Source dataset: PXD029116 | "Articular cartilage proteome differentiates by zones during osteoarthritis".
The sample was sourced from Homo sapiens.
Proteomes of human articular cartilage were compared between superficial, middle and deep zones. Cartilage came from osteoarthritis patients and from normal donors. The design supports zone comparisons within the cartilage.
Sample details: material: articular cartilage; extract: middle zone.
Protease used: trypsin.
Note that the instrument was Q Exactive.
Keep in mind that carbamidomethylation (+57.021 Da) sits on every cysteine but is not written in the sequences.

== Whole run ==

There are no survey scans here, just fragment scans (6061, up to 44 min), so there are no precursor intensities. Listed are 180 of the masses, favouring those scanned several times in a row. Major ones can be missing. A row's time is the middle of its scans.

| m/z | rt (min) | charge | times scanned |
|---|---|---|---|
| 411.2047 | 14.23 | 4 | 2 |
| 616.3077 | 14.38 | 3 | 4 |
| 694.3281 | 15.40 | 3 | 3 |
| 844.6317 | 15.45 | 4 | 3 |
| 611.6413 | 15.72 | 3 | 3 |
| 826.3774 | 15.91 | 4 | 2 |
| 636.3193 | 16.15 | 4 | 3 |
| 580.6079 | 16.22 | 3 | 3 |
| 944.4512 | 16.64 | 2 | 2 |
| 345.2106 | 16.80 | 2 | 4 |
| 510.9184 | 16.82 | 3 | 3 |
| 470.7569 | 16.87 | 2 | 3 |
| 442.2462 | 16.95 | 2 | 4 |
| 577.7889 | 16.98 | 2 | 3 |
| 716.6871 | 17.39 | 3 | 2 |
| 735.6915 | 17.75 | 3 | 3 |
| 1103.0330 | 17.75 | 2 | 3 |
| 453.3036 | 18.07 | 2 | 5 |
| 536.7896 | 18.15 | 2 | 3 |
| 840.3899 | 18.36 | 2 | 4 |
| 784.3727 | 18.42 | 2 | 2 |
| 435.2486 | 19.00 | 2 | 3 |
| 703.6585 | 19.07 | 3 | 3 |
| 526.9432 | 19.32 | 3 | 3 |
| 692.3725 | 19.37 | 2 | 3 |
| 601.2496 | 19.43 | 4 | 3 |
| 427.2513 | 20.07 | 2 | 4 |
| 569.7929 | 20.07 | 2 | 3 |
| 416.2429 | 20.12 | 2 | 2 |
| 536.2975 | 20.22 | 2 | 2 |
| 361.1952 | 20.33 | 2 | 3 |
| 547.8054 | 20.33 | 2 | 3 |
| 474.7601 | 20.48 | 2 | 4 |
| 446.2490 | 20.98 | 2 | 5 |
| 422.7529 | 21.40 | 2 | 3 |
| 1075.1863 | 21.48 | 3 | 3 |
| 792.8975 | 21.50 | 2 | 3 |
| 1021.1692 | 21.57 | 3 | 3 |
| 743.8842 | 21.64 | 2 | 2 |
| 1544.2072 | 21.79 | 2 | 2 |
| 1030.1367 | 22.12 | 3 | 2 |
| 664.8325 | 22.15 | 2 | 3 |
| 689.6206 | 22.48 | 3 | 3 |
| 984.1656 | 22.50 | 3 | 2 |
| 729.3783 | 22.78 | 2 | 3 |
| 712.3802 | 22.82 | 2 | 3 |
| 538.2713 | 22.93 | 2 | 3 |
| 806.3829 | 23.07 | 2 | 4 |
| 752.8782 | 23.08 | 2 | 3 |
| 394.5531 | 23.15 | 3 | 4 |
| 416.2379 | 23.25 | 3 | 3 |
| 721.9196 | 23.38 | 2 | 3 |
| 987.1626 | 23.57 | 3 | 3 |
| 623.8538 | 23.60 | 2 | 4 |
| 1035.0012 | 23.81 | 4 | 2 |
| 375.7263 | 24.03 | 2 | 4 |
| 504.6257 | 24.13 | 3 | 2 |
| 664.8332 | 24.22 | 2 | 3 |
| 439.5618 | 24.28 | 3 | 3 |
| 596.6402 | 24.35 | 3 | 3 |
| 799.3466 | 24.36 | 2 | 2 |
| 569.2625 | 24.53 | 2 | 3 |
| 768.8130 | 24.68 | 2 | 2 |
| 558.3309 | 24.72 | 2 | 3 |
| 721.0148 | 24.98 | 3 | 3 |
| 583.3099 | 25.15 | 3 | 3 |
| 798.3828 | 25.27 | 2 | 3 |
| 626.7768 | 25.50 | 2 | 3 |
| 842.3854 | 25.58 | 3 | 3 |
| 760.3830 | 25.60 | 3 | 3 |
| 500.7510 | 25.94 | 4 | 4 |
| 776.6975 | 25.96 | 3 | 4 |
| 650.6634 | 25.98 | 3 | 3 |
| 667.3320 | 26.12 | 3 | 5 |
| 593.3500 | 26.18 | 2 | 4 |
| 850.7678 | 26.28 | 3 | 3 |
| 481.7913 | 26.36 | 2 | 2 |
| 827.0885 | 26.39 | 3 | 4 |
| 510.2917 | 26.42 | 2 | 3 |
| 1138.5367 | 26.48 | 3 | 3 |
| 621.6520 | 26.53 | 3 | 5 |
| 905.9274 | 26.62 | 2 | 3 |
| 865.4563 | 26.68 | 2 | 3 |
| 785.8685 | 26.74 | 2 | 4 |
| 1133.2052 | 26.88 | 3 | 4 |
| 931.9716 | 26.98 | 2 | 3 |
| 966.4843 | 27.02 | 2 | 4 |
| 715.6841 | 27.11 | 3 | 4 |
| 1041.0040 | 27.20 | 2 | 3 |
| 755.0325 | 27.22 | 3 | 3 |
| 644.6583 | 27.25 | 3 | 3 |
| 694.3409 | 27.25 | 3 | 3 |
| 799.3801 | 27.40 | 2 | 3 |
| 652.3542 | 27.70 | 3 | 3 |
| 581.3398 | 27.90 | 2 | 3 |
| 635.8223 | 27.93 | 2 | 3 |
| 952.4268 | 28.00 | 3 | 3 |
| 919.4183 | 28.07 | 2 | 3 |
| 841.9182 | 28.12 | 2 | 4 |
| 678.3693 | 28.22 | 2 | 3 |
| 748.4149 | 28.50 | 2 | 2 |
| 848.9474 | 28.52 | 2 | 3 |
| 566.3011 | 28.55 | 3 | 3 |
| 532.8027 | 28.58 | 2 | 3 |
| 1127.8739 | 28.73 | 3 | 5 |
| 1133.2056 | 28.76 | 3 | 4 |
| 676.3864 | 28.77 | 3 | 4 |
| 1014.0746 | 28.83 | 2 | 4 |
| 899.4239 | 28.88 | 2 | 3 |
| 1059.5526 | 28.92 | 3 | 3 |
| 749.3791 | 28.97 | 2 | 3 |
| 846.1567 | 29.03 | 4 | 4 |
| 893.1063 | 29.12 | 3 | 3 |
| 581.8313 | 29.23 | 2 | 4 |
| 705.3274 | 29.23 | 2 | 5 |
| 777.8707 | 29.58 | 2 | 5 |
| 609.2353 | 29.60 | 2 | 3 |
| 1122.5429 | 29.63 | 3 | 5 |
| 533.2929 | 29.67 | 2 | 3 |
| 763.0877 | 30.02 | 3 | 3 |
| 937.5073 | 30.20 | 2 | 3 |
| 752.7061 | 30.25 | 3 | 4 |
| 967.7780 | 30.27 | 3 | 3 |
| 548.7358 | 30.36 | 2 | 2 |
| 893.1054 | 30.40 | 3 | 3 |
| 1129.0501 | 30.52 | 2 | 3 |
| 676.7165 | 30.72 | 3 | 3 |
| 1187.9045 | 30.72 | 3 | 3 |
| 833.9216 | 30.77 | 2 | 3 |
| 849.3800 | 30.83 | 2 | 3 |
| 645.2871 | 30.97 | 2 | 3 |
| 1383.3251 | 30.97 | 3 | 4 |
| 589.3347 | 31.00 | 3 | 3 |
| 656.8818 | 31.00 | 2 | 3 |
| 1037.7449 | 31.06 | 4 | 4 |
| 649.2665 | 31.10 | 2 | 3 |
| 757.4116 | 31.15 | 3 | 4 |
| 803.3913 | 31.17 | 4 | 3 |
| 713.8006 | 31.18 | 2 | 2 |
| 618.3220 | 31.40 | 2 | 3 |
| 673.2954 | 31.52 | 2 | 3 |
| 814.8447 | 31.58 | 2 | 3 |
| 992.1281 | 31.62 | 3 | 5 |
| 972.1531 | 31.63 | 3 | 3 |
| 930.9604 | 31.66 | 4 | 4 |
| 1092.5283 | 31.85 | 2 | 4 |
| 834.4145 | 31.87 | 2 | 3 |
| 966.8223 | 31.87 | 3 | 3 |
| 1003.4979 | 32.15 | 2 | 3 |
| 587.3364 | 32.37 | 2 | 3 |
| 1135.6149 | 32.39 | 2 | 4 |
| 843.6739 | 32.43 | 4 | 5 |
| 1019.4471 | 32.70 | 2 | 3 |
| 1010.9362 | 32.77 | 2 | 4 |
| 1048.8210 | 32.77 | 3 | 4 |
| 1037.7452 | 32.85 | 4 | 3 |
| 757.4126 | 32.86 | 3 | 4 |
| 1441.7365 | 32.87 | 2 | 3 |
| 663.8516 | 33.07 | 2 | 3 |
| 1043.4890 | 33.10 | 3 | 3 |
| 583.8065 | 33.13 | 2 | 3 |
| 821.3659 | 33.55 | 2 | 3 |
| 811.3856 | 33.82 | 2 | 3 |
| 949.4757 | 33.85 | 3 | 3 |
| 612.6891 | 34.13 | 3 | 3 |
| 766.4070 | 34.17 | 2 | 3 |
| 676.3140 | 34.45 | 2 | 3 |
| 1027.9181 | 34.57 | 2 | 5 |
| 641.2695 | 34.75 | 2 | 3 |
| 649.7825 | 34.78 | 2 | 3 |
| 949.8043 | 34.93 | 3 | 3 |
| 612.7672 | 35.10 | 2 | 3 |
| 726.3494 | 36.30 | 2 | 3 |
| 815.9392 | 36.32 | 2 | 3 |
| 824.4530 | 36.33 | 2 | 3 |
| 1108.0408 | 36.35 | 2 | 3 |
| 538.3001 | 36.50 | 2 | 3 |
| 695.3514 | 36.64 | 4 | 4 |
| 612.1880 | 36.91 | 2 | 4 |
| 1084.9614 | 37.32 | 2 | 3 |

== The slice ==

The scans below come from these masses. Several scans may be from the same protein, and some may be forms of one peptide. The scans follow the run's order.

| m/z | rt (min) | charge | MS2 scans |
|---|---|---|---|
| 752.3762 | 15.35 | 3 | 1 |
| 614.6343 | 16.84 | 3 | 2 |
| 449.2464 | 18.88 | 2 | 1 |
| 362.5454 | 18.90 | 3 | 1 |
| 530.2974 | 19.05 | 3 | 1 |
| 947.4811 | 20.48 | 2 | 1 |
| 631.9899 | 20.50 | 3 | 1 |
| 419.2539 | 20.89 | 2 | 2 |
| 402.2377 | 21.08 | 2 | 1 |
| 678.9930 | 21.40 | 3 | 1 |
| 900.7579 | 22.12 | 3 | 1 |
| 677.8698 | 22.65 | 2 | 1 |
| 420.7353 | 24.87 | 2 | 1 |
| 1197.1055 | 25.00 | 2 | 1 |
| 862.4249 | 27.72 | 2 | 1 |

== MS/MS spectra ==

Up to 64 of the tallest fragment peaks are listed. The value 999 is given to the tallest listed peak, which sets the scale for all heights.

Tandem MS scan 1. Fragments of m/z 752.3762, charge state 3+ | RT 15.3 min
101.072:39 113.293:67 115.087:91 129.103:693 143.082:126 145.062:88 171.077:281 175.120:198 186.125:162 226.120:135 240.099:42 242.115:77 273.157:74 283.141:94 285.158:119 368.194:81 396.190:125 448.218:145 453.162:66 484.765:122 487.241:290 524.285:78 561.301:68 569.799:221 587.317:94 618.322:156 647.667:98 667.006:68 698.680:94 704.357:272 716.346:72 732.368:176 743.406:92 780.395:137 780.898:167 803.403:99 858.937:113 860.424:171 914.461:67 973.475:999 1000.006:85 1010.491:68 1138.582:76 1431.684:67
Peaks accounted for: 101.072 is Imm-Q; 143.082 is int P[Oxidation]G-CO; 145.062 is b2; 171.077 is int P[Oxidation]G; 175.120 is y1; 186.125 is int KG; 226.120 is int PQ; 240.099 is b3-H2O; 242.115 is int P[Oxidation]GA; 273.157 is int SGK; 283.141 is int GPQ; 285.158 is int QGV; 396.190 is int P[Oxidation]GPQ; 448.218 is y4; 487.241 is y10^2+; 561.301 is y5; 618.322 is y6; 704.357 is y22^3+; 716.346 is y15^2+; 732.368 is y7; 780.395 is y16^2+; 780.898 is y16^2+ iso1; 803.403 is y8; 860.424 is y9; 973.475 is y10; 1010.491 is b11; 1431.684 is y15
Likeliest peptide: GSP[Oxidation]GPQGVKGESGKP[Oxidation]GANGLSGER
Match confidence: favoured
Source protein: Collagen alpha-1(III) chain (COL3A1, P02461), if the peptide is right

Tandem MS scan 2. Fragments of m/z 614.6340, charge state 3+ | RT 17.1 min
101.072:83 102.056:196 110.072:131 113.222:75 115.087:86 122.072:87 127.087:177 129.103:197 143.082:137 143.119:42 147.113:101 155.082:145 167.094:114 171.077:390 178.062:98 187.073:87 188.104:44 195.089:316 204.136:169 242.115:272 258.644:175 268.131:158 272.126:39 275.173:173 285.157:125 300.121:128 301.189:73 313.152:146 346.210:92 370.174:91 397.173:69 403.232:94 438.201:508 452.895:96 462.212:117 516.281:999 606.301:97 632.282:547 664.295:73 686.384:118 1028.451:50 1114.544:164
Peaks accounted for: 101.072 is Imm-Q; 102.056 is Imm-E; 110.072 is Imm-H; 115.087 is int AA-CO; 127.087 is int GP-CO; 129.103 is y1-H2O; 143.082 is int AA; 147.113 is y1; 155.082 is int GP; 167.094 is a2; 171.077 is int P[Oxidation]G; 187.073 is int GE; 195.089 is b2; 204.136 is y2; 242.115 is int P[Oxidation]GA; 258.644 is y6^2+; 268.131 is int P[Oxidation]GP; 275.173 is y3; 300.121 is int P[Oxidation]GE; 313.152 is int P[Oxidation]GAA; 346.210 is y4; 370.174 is int P[Oxidation]GAAG; 397.173 is int PP[Oxidation]GE; 403.232 is y5; 438.201 is int P[Oxidation]GPP[Oxidation]G; 462.212 is b5; 516.281 is y6; 632.282 is b7; 686.384 is y8; 1028.451 is b11
Likeliest peptide: GHP[Oxidation]GPP[Oxidation]GPP[Oxidation]GEQGLP[Oxidation]GAAGK
Match confidence: favoured
Source protein: Collagen alpha-1(XI) chain (COL11A1, P12107), if the peptide is right

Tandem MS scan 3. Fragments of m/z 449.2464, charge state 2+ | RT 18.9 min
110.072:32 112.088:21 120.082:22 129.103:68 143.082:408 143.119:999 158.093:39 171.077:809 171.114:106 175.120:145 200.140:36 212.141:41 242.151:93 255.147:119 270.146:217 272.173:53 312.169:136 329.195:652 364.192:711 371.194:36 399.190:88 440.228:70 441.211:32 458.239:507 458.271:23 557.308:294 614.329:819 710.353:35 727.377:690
Peaks accounted for: 112.088 is Imm-R-NH3; 143.082 is int P[Oxidation]G-CO; 143.119 is a2; 158.093 is y1-NH3; 171.077 is int P[Oxidation]G; 171.114 is b2; 175.120 is y1; 255.147 is y2-NH3; 270.146 is int P[Oxidation]GV; 272.173 is y2; 312.169 is y3-NH3; 329.195 is y3; 364.192 is y7^2+; 399.190 is int P[Oxidation]GVE; 440.228 is y4-H2O; 441.211 is y4-NH3; 458.239 is y4; 557.308 is y5; 614.329 is y6; 710.353 is y7-NH3; 727.377 is y7
Likeliest peptide: GLP[Oxidation]GVEGPR
Match confidence: probable
Source protein: Collagen alpha-1(IX) chain (COL9A1, P20849)

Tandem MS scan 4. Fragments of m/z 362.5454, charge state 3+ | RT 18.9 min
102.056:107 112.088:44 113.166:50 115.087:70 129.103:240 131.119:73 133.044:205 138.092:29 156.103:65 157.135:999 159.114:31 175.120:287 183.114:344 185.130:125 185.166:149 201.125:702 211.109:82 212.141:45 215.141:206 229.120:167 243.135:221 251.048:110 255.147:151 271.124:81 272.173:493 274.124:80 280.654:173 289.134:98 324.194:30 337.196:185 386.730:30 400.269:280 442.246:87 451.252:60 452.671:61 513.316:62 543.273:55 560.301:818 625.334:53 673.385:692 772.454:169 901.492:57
Peaks accounted for: 102.056 is Imm-E; 112.088 is Imm-R-NH3; 133.044 is Imm-C(cam); 157.135 is a2; 175.120 is y1; 185.130 is b2; 201.125 is int EV-CO; 211.109 is int EV-H2O; 215.141 is int LE-CO; 229.120 is int EV; 243.135 is int LE; 255.147 is y2-NH3; 272.173 is y2; 274.124 is int LC; 280.654 is y4^2+; 289.134 is int CK; 337.196 is y5^2+; 386.730 is y6^2+; 400.269 is y3; 442.246 is y7-H2O^2+; 451.252 is y7^2+; 543.273 is y4-NH3; 560.301 is y4; 673.385 is y5; 772.454 is y6; 901.492 is y7
Likeliest peptide: ALEVLCKPR
Match confidence: secure
Source protein: Growth/differentiation factor 10 (GDF10, P55107)

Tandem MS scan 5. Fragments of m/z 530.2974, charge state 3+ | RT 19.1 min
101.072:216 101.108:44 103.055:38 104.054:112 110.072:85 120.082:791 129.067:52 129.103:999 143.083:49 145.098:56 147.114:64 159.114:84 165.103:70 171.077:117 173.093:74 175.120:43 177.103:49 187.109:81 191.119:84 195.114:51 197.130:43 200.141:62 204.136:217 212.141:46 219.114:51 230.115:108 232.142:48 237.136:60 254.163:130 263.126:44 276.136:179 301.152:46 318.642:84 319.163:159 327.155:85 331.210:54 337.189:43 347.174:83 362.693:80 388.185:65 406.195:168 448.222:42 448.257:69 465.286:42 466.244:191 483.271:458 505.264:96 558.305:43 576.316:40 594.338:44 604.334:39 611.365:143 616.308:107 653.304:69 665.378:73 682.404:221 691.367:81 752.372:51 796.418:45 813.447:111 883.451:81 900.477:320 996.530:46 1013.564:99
Peaks accounted for: 101.072 is Imm-Q; 101.108 is a1; 104.054 is Imm-M; 120.082 is Imm-F; 145.098 is int TA-CO; 173.093 is int TA; 191.119 is int AF-CO; 200.141 is int AK; 212.141 is b2-H2O; 219.114 is int AF; 230.115 is y2; 254.163 is int PR; 276.136 is int FQ; 347.174 is int AFQ; 448.222 is int TAFQ; 448.257 is b4; 466.244 is y4-NH3; 483.271 is y4; 558.305 is b5-H2O; 576.316 is b5; 594.338 is y5-NH3; 611.365 is y5; 665.378 is y6-NH3; 682.404 is y6; 796.418 is y7-NH3; 813.447 is y7; 883.451 is y8-NH3; 900.477 is y8; 996.530 is y9-NH3; 1013.564 is y9
Likeliest peptide: KTAFQISMAKPRPN
Match confidence: secure
Source protein: Cartilage intermediate layer protein 1 (CILP, O75339)

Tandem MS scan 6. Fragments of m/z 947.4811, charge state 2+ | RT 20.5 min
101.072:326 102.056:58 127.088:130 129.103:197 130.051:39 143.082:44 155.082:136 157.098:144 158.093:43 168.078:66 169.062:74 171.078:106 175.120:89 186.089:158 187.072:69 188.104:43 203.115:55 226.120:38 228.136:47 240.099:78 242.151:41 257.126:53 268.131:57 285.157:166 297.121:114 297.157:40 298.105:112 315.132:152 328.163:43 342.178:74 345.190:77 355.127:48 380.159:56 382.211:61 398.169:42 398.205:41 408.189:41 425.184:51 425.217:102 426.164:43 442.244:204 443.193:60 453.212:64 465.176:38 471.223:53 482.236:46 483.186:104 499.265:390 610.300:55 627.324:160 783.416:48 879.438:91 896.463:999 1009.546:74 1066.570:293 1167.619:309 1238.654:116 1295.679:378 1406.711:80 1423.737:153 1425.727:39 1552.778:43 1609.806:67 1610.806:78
Peaks accounted for: 101.072 is Imm-Q; 102.056 is Imm-E; 127.088 is int GP-CO; 129.103 is a2; 143.082 is int P[Oxidation]G-CO; 155.082 is int GP; 157.098 is b2; 158.093 is y1-NH3; 169.062 is int GE-H2O; 171.078 is int P[Oxidation]G; 175.120 is y1; 186.089 is int QG; 187.072 is int GE; 228.136 is int VQ; 257.126 is int QGA; 268.131 is b3-NH3; 285.157 is b3; 297.121 is int QGE-H2O; 315.132 is int QGE; 328.163 is y3-NH3; 342.178 is b4; 345.190 is y3; 382.211 is int VQGP; 398.205 is int P[Oxidation]GVQ; 425.217 is y4-NH3; 442.244 is y4; 443.193 is int QGEQ; 453.212 is b5-H2O; 471.223 is b5; 482.236 is y5-NH3; 499.265 is y5; 610.300 is y6-NH3; 627.324 is y6; 783.416 is y8; 879.438 is y9-NH3; 896.463 is y9; 1009.546 is y10; 1066.570 is y11; 1167.619 is y12; 1238.654 is y13; 1295.679 is y14; 1406.711 is y15-NH3; 1423.737 is y15; 1552.778 is y16; 1609.806 is y17; 1610.806 is y17 iso1
Likeliest peptide: GVQGEQGATGLP[Oxidation]GVQGPP[Oxidation]GR
Match confidence: favoured
Source protein: Collagen alpha-1(IX) chain (COL9A1, P20849), if the peptide is right

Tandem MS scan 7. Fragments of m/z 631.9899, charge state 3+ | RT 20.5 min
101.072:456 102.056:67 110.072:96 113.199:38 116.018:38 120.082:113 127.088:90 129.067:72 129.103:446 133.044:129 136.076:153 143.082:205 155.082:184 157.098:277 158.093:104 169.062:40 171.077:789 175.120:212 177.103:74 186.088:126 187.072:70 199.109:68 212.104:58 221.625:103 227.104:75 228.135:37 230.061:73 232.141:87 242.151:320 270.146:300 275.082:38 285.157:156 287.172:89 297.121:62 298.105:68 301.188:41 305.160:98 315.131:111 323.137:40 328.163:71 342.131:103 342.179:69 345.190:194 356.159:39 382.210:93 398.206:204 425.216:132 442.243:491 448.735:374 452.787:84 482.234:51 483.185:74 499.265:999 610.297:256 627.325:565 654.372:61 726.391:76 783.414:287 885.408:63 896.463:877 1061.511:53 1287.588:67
Peaks accounted for: 101.072 is Imm-Q; 102.056 is Imm-E; 127.088 is int GP-CO; 129.067 is int GA; 129.103 is a2; 143.082 is int P[Oxidation]G-CO; 155.082 is int GP; 157.098 is b2; 158.093 is y1-NH3; 169.062 is int GE-H2O; 171.077 is int P[Oxidation]G; 175.120 is y1; 186.088 is int QG; 187.072 is int GE; 221.625 is y4^2+; 228.135 is int VQ; 232.141 is y2; 270.146 is int P[Oxidation]GV; 285.157 is b3; 297.121 is int QGE-H2O; 315.131 is int QGE; 328.163 is y3-NH3; 342.179 is b4; 345.190 is y3; 382.210 is int VQGP; 398.206 is int P[Oxidation]GVQ; 425.216 is y4-NH3; 442.243 is y4; 448.735 is y9^2+; 482.234 is y5-NH3; 499.265 is y5; 610.297 is y6-NH3; 627.325 is y6; 726.391 is y7; 783.414 is y8; 885.408 is b10; 896.463 is y9
Likeliest peptide: GVQGEQGATGLP[Oxidation]GVQGPP[Oxidation]GR
Match confidence: favoured
Source protein: Collagen alpha-1(IX) chain (COL9A1, P20849), if the peptide is right

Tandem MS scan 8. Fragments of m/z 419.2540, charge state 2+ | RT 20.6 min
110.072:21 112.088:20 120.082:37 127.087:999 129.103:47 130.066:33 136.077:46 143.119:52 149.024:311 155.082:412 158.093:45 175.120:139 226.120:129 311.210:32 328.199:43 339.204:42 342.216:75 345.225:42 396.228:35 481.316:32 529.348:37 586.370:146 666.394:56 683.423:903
Peaks accounted for: 112.088 is Imm-R-NH3; 127.087 is a2; 155.082 is b2; 158.093 is y1-NH3; 175.120 is y1; 226.120 is int PGA; 328.199 is y3-NH3; 339.204 is int PGAL; 342.216 is y7^2+; 345.225 is y3; 396.228 is int PGALG; 529.348 is y5; 586.370 is y6; 666.394 is y7-NH3; 683.423 is y7
Likeliest peptide: GPPGALGLR
Match confidence: secure
Source protein: Collagen alpha-1(IX) chain (COL9A1, P20849)

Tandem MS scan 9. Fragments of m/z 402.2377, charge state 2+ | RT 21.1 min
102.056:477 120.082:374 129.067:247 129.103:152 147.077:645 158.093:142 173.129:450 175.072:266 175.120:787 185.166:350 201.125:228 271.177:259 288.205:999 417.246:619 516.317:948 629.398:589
Peaks accounted for: 102.056 is Imm-E; 147.077 is a2; 158.093 is y1-NH3; 173.129 is int SL-CO; 175.072 is b2; 175.120 is y1; 201.125 is int SL; 271.177 is y2-NH3; 288.205 is y2; 417.246 is y3; 516.317 is y4; 629.398 is y5
Likeliest peptide: SSLVELR
Match confidence: secure
Source protein: Biglycan (BGN, P21810)

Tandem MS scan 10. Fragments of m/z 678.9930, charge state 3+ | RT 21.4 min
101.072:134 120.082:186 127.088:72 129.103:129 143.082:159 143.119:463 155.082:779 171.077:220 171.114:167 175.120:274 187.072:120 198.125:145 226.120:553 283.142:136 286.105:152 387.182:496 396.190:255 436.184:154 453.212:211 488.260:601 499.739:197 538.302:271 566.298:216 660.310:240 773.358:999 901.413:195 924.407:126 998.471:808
Peaks accounted for: 101.072 is Imm-Q; 127.088 is int GP-CO; 143.082 is int P[Oxidation]G-CO; 143.119 is a2; 155.082 is int GP; 171.077 is int P[Oxidation]G; 171.114 is b2; 175.120 is y1; 187.072 is int GE; 198.125 is int PQ-CO; 226.120 is int PQ; 283.142 is int GPQ; 286.105 is int P[Oxidation]GD; 387.182 is y7^2+; 396.190 is int P[Oxidation]GPQ; 453.212 is int P[Oxidation]GPQG; 488.260 is y4; 499.739 is y10^2+; 566.298 is int P[Oxidation]GPQGL; 660.310 is y6; 773.358 is y7; 901.413 is y9; 924.407 is b10; 998.471 is y10
Likeliest peptide: GLDGEP[Oxidation]GPQGLPGAP[Oxidation]GDQGQR
Match confidence: outside chance
Source protein: Collagen alpha-1(IX) chain (COL9A1, P20849), if the peptide is right

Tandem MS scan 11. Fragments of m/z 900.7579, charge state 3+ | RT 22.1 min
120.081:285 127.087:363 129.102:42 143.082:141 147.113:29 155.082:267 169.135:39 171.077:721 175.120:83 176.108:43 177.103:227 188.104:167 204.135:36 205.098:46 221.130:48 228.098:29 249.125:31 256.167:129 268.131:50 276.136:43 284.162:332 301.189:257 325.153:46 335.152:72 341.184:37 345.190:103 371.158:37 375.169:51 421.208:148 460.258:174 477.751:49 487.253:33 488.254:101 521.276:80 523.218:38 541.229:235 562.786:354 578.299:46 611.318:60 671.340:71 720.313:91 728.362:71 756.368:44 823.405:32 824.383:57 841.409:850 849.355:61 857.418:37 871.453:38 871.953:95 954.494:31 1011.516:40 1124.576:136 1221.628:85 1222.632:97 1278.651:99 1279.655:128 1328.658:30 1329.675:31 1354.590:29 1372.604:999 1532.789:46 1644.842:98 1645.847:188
Peaks accounted for: nothing assigned
Likeliest peptide: no peptide assigned

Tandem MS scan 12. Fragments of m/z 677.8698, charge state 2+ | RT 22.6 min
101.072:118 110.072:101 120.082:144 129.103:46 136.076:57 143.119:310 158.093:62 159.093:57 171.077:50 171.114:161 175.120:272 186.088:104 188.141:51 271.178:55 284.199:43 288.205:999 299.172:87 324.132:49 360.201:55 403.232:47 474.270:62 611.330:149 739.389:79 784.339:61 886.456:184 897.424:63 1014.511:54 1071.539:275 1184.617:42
Peaks accounted for: 101.072 is Imm-Q; 110.072 is Imm-H; 120.082 is Imm-F; 143.119 is a2; 158.093 is y1-NH3; 171.114 is b2; 175.120 is y1; 186.088 is int GQ; 271.178 is y2-NH3; 284.199 is b3; 288.205 is y2; 299.172 is int IGQ; 324.132 is int HAD; 403.232 is y3; 474.270 is y4; 611.330 is y5; 739.389 is y6; 886.456 is y7; 1014.511 is y8; 1071.539 is y9; 1184.617 is y10
Likeliest peptide: GLIGQFQHADIR
Match confidence: secure
Source protein: Inter-alpha-trypsin inhibitor heavy chain H6 (ITIH6, Q6UXX5)

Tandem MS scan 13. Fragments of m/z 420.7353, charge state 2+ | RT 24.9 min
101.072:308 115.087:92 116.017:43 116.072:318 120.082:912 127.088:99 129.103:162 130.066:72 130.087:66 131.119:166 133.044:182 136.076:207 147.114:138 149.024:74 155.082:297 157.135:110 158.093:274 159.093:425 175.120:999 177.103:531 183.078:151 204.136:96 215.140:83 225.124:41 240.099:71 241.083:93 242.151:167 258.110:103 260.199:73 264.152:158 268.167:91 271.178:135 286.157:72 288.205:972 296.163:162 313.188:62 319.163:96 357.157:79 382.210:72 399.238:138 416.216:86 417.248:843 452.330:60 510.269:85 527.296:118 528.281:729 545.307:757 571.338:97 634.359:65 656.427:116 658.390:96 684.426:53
Peaks accounted for: 101.072 is Imm-Q; 155.082 is a2; 158.093 is y1-NH3; 175.120 is y1; 183.078 is b2; 240.099 is int QE-H2O; 242.151 is int LQ; 258.110 is int QE; 264.152 is y4-H2O^2+; 268.167 is a3; 271.178 is y2-NH3; 288.205 is y2; 296.163 is b3; 313.188 is int ALQ; 399.238 is y3-H2O; 417.248 is y3; 527.296 is y4-H2O; 528.281 is y4-NH3; 545.307 is y4; 658.390 is y5
Likeliest peptide: [Gln->pyro-Glu]-QALQELR
Match confidence: secure
Source protein: Fibroblast growth factor-binding protein 2 (FGFBP2, Q9BYJ0) (or a close relative)

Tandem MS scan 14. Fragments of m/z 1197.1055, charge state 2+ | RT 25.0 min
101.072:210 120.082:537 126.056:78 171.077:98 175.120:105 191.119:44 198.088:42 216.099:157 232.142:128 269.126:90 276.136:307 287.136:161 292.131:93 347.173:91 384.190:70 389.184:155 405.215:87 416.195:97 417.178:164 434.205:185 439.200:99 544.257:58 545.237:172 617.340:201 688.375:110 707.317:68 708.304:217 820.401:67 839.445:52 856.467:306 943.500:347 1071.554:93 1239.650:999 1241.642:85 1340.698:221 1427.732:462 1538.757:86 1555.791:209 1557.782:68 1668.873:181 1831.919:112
Peaks accounted for: 101.072 is a1; 120.082 is Imm-F; 175.120 is y1; 198.088 is b2-H2O; 216.099 is b2; 232.142 is y2; 269.126 is b3-H2O; 276.136 is int FQ; 287.136 is b3; 292.131 is int QY; 347.173 is int AFQ; 384.190 is int PAQS; 405.215 is int QYL; 416.195 is b4-H2O; 417.178 is b4-NH3; 434.205 is b4; 439.200 is int FQY; 544.257 is b5-H2O; 545.237 is b5-NH3; 617.340 is y6; 688.375 is y7; 707.317 is b6-H2O; 708.304 is b6-NH3; 820.401 is b7-H2O; 839.445 is y9-NH3; 856.467 is y9; 943.500 is y10; 1071.554 is y11; 1239.650 is y13; 1340.698 is y14; 1427.732 is y15; 1538.757 is y16-NH3; 1555.791 is y16; 1668.873 is y17
Likeliest peptide: QSAFQYLQSTPAQSPAAGTVQGR
Match confidence: secure
Source protein: Cartilage intermediate layer protein 1 (CILP, O75339)

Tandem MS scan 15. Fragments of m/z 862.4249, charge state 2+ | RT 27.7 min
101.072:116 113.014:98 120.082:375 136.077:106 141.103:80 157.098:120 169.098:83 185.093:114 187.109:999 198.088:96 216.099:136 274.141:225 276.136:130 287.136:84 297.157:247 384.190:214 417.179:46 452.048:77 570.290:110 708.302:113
Compared with scan 14, this peptide measures about 669.36 Da lighter. Shared peaks include that scan's b2 and b3. Shifted by that mass: scan 14's y9 to 187.109 (y2 here), y10 to 274.141 (y3 here), y13 to 570.290 (y6 here).
Peaks accounted for: 101.072 is a1; 120.082 is Imm-F; 136.077 is Imm-Y; 157.098 is int SP-CO; 169.098 is y2-H2O; 185.093 is int SP; 187.109 is y2; 198.088 is b2-H2O; 216.099 is b2; 274.141 is y3; 276.136 is int FQ; 287.136 is b3; 297.157 is int PAQ; 384.190 is y4-H2O; 417.179 is b4-NH3; 570.290 is y6; 708.302 is b6-NH3
Likeliest peptide: QSAFQYLQSTPAQSPA
Match confidence: probable
Source protein: Cartilage intermediate layer protein 1 (CILP, O75339)

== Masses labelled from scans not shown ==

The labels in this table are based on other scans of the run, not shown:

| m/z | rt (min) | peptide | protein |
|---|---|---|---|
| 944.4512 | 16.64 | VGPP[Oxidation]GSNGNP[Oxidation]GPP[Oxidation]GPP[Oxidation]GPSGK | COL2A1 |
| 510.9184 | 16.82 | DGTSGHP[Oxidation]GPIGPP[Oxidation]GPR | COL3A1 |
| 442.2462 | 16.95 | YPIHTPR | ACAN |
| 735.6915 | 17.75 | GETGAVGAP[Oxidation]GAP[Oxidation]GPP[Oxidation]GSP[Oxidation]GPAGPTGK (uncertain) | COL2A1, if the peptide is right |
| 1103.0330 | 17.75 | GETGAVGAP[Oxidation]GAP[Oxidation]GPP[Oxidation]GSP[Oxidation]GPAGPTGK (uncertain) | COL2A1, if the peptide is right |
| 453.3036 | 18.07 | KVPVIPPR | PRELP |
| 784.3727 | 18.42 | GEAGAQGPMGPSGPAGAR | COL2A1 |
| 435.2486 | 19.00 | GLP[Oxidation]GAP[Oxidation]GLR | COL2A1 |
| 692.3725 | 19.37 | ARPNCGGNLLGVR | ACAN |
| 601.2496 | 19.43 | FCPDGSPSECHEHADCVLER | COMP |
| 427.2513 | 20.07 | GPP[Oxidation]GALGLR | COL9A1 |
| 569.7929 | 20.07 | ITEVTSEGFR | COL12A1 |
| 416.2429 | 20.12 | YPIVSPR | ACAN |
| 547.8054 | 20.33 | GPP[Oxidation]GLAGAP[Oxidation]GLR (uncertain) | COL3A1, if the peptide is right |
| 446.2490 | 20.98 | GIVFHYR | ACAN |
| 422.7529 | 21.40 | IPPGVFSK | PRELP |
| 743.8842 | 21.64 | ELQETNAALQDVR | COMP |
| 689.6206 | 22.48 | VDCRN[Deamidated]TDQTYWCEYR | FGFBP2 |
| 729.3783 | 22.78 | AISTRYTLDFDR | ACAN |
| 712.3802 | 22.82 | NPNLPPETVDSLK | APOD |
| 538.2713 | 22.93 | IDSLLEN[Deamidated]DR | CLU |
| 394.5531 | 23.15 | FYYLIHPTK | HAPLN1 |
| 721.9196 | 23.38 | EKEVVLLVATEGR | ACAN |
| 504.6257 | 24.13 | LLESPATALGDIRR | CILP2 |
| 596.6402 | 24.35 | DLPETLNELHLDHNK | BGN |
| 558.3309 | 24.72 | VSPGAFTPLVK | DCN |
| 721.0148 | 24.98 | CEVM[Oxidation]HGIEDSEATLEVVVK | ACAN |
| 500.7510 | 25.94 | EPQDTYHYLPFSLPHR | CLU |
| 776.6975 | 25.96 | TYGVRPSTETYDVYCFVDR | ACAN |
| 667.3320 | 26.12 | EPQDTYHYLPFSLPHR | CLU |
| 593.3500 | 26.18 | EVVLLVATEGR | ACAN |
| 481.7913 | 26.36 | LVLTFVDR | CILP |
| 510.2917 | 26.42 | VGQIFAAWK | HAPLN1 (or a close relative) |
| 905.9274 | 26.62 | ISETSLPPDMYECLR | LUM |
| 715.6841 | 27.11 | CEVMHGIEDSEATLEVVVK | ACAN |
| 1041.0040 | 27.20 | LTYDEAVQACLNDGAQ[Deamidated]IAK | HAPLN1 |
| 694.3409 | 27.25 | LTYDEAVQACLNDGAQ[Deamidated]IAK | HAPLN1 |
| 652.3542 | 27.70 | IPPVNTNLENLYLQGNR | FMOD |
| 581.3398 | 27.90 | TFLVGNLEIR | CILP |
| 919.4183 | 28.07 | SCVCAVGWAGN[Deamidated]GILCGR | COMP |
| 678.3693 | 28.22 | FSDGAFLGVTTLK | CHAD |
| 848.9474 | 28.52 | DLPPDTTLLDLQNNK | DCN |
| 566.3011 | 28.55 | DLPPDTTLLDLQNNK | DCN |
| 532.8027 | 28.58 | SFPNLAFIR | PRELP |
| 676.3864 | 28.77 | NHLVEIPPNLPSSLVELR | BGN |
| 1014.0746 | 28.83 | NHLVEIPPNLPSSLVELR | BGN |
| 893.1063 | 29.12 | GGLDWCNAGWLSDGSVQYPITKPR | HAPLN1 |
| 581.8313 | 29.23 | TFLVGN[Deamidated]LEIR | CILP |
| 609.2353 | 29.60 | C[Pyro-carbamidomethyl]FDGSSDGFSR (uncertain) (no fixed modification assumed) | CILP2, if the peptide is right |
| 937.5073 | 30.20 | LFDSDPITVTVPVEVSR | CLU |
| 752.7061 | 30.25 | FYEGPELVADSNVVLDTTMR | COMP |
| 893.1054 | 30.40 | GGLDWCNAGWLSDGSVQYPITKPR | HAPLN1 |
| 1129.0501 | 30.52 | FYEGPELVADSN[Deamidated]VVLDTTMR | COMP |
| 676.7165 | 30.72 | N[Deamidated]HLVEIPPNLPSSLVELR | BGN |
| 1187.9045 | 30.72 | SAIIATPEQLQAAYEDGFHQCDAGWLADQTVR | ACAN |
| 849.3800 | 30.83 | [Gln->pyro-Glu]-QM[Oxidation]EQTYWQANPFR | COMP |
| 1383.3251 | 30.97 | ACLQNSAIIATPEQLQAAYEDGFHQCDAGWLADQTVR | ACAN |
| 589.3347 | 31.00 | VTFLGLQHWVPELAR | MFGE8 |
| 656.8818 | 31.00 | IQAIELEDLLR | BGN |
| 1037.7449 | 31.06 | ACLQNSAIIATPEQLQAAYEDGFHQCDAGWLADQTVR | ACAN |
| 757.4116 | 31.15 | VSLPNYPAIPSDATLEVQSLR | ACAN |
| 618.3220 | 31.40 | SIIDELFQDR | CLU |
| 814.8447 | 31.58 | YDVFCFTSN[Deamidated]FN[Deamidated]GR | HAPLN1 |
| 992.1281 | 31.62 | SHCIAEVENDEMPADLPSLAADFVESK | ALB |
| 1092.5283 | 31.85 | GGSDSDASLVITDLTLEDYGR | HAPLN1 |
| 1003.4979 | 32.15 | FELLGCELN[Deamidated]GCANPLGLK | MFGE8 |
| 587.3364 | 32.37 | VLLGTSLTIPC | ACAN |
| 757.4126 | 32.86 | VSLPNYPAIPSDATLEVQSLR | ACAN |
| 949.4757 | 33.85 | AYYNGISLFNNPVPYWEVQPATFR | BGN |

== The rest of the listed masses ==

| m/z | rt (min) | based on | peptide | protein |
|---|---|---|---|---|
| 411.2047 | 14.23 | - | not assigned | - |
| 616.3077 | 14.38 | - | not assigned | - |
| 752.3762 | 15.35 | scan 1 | GSP[Oxidation]GPQGVKGESGKP[Oxidation]GANGLSGER (uncertain) | COL3A1, if the peptide is right |
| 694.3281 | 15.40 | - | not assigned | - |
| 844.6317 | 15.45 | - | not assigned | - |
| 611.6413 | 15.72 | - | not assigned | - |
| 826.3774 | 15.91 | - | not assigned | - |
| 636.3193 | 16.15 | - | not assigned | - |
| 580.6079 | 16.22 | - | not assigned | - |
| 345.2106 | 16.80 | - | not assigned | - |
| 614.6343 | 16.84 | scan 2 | GHP[Oxidation]GPP[Oxidation]GPP[Oxidation]GEQGLP[Oxidation]GAAGK (uncertain) | COL11A1, if the peptide is right |
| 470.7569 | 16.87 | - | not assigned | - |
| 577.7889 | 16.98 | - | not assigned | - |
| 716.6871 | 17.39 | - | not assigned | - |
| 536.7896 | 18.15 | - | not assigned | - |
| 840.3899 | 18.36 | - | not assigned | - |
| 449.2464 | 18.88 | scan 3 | GLP[Oxidation]GVEGPR | COL9A1 |
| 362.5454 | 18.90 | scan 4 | ALEVLCKPR | GDF10 |
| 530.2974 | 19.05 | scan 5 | KTAFQISMAKPRPN | CILP |
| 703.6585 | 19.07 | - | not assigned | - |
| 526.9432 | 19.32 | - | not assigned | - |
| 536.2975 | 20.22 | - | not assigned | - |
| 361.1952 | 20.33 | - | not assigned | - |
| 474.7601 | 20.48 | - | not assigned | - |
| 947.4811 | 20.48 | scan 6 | GVQGEQGATGLP[Oxidation]GVQGPP[Oxidation]GR (uncertain) | COL9A1, if the peptide is right |
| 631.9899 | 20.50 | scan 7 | GVQGEQGATGLP[Oxidation]GVQGPP[Oxidation]GR (uncertain) | COL9A1, if the peptide is right |
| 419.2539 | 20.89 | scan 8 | GPPGALGLR | COL9A1 |
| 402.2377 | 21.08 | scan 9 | SSLVELR | BGN |
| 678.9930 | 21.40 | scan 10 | GLDGEP[Oxidation]GPQGLPGAP[Oxidation]GDQGQR (only a guess) | COL9A1, if the peptide is right |
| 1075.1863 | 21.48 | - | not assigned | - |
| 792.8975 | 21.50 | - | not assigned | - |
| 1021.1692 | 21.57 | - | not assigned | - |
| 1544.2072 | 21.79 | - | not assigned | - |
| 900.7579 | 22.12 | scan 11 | not assigned | - |
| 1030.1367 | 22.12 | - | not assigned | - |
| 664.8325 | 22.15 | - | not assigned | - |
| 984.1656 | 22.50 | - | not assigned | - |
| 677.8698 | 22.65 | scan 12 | GLIGQFQHADIR | ITIH6 |
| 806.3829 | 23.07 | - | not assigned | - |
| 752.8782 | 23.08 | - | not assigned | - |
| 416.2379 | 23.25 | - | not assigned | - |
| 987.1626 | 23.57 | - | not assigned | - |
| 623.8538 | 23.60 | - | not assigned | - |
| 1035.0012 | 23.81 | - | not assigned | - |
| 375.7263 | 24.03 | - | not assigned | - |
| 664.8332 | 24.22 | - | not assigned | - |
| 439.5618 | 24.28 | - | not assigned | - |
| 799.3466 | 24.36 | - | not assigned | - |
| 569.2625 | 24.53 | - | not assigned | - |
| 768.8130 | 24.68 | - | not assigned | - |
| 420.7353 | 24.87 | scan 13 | [Gln->pyro-Glu]-QALQELR | FGFBP2 (or a close relative) |
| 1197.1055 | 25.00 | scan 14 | QSAFQYLQSTPAQSPAAGTVQGR | CILP |
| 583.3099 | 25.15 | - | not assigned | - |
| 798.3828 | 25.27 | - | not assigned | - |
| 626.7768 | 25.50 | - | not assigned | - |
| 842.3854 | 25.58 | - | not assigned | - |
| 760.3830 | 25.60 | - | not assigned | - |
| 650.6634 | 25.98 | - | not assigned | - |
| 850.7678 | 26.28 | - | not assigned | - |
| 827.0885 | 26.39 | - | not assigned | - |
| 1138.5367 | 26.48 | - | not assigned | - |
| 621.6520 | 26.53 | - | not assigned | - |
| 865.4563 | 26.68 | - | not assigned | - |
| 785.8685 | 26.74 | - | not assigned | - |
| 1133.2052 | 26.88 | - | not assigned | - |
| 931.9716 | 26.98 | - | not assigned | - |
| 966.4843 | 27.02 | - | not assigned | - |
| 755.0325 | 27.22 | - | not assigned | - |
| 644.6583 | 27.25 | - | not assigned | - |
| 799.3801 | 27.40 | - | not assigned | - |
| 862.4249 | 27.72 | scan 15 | QSAFQYLQSTPAQSPA | CILP |
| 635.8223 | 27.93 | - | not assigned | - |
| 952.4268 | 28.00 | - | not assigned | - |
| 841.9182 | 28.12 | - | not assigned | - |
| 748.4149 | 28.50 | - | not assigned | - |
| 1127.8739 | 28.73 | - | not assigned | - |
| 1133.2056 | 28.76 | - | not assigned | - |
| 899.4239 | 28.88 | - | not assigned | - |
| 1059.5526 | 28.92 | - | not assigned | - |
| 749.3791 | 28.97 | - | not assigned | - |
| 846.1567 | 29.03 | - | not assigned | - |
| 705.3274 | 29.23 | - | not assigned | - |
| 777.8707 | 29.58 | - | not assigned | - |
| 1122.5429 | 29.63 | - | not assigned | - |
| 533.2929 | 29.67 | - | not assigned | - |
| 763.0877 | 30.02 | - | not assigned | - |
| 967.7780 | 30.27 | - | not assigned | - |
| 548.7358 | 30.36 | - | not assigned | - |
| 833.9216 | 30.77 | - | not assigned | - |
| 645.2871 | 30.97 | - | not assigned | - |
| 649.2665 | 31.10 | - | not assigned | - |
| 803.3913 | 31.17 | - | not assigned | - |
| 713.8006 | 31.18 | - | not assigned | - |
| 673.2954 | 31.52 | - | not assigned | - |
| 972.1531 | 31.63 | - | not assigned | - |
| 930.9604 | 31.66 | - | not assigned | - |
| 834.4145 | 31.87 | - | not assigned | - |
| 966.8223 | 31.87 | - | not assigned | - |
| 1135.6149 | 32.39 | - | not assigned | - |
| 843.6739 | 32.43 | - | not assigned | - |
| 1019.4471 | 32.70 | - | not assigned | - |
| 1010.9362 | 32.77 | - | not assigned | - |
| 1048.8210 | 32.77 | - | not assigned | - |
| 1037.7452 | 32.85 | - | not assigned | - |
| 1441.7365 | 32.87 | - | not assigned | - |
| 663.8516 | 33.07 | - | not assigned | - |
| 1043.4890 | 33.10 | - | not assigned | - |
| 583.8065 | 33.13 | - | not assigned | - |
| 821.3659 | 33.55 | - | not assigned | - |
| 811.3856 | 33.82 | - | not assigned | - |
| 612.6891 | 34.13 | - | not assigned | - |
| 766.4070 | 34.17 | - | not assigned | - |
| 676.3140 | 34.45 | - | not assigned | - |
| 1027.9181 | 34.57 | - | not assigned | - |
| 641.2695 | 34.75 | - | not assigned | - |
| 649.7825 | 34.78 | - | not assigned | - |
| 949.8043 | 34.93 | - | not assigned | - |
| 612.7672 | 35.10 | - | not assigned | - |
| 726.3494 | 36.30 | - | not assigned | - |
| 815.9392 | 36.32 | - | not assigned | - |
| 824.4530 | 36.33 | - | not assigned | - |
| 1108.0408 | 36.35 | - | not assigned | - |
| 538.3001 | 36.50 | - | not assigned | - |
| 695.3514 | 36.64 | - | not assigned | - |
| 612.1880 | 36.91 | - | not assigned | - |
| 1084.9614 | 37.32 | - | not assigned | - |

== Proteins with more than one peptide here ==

- Scans 3 and 8: 2 peptides of Collagen alpha-1(IX) chain (COL9A1, P20849). These scans cover residues 721-729 and 823-831 of its 921 residues. Scans 6, 7 and 10 may belong here too.
- Scans 5, 14 and 15: 3 peptides of Cartilage intermediate layer protein 1 (CILP, O75339). These scans cover residues 871-884 and 1127-1149 of its 1184 residues.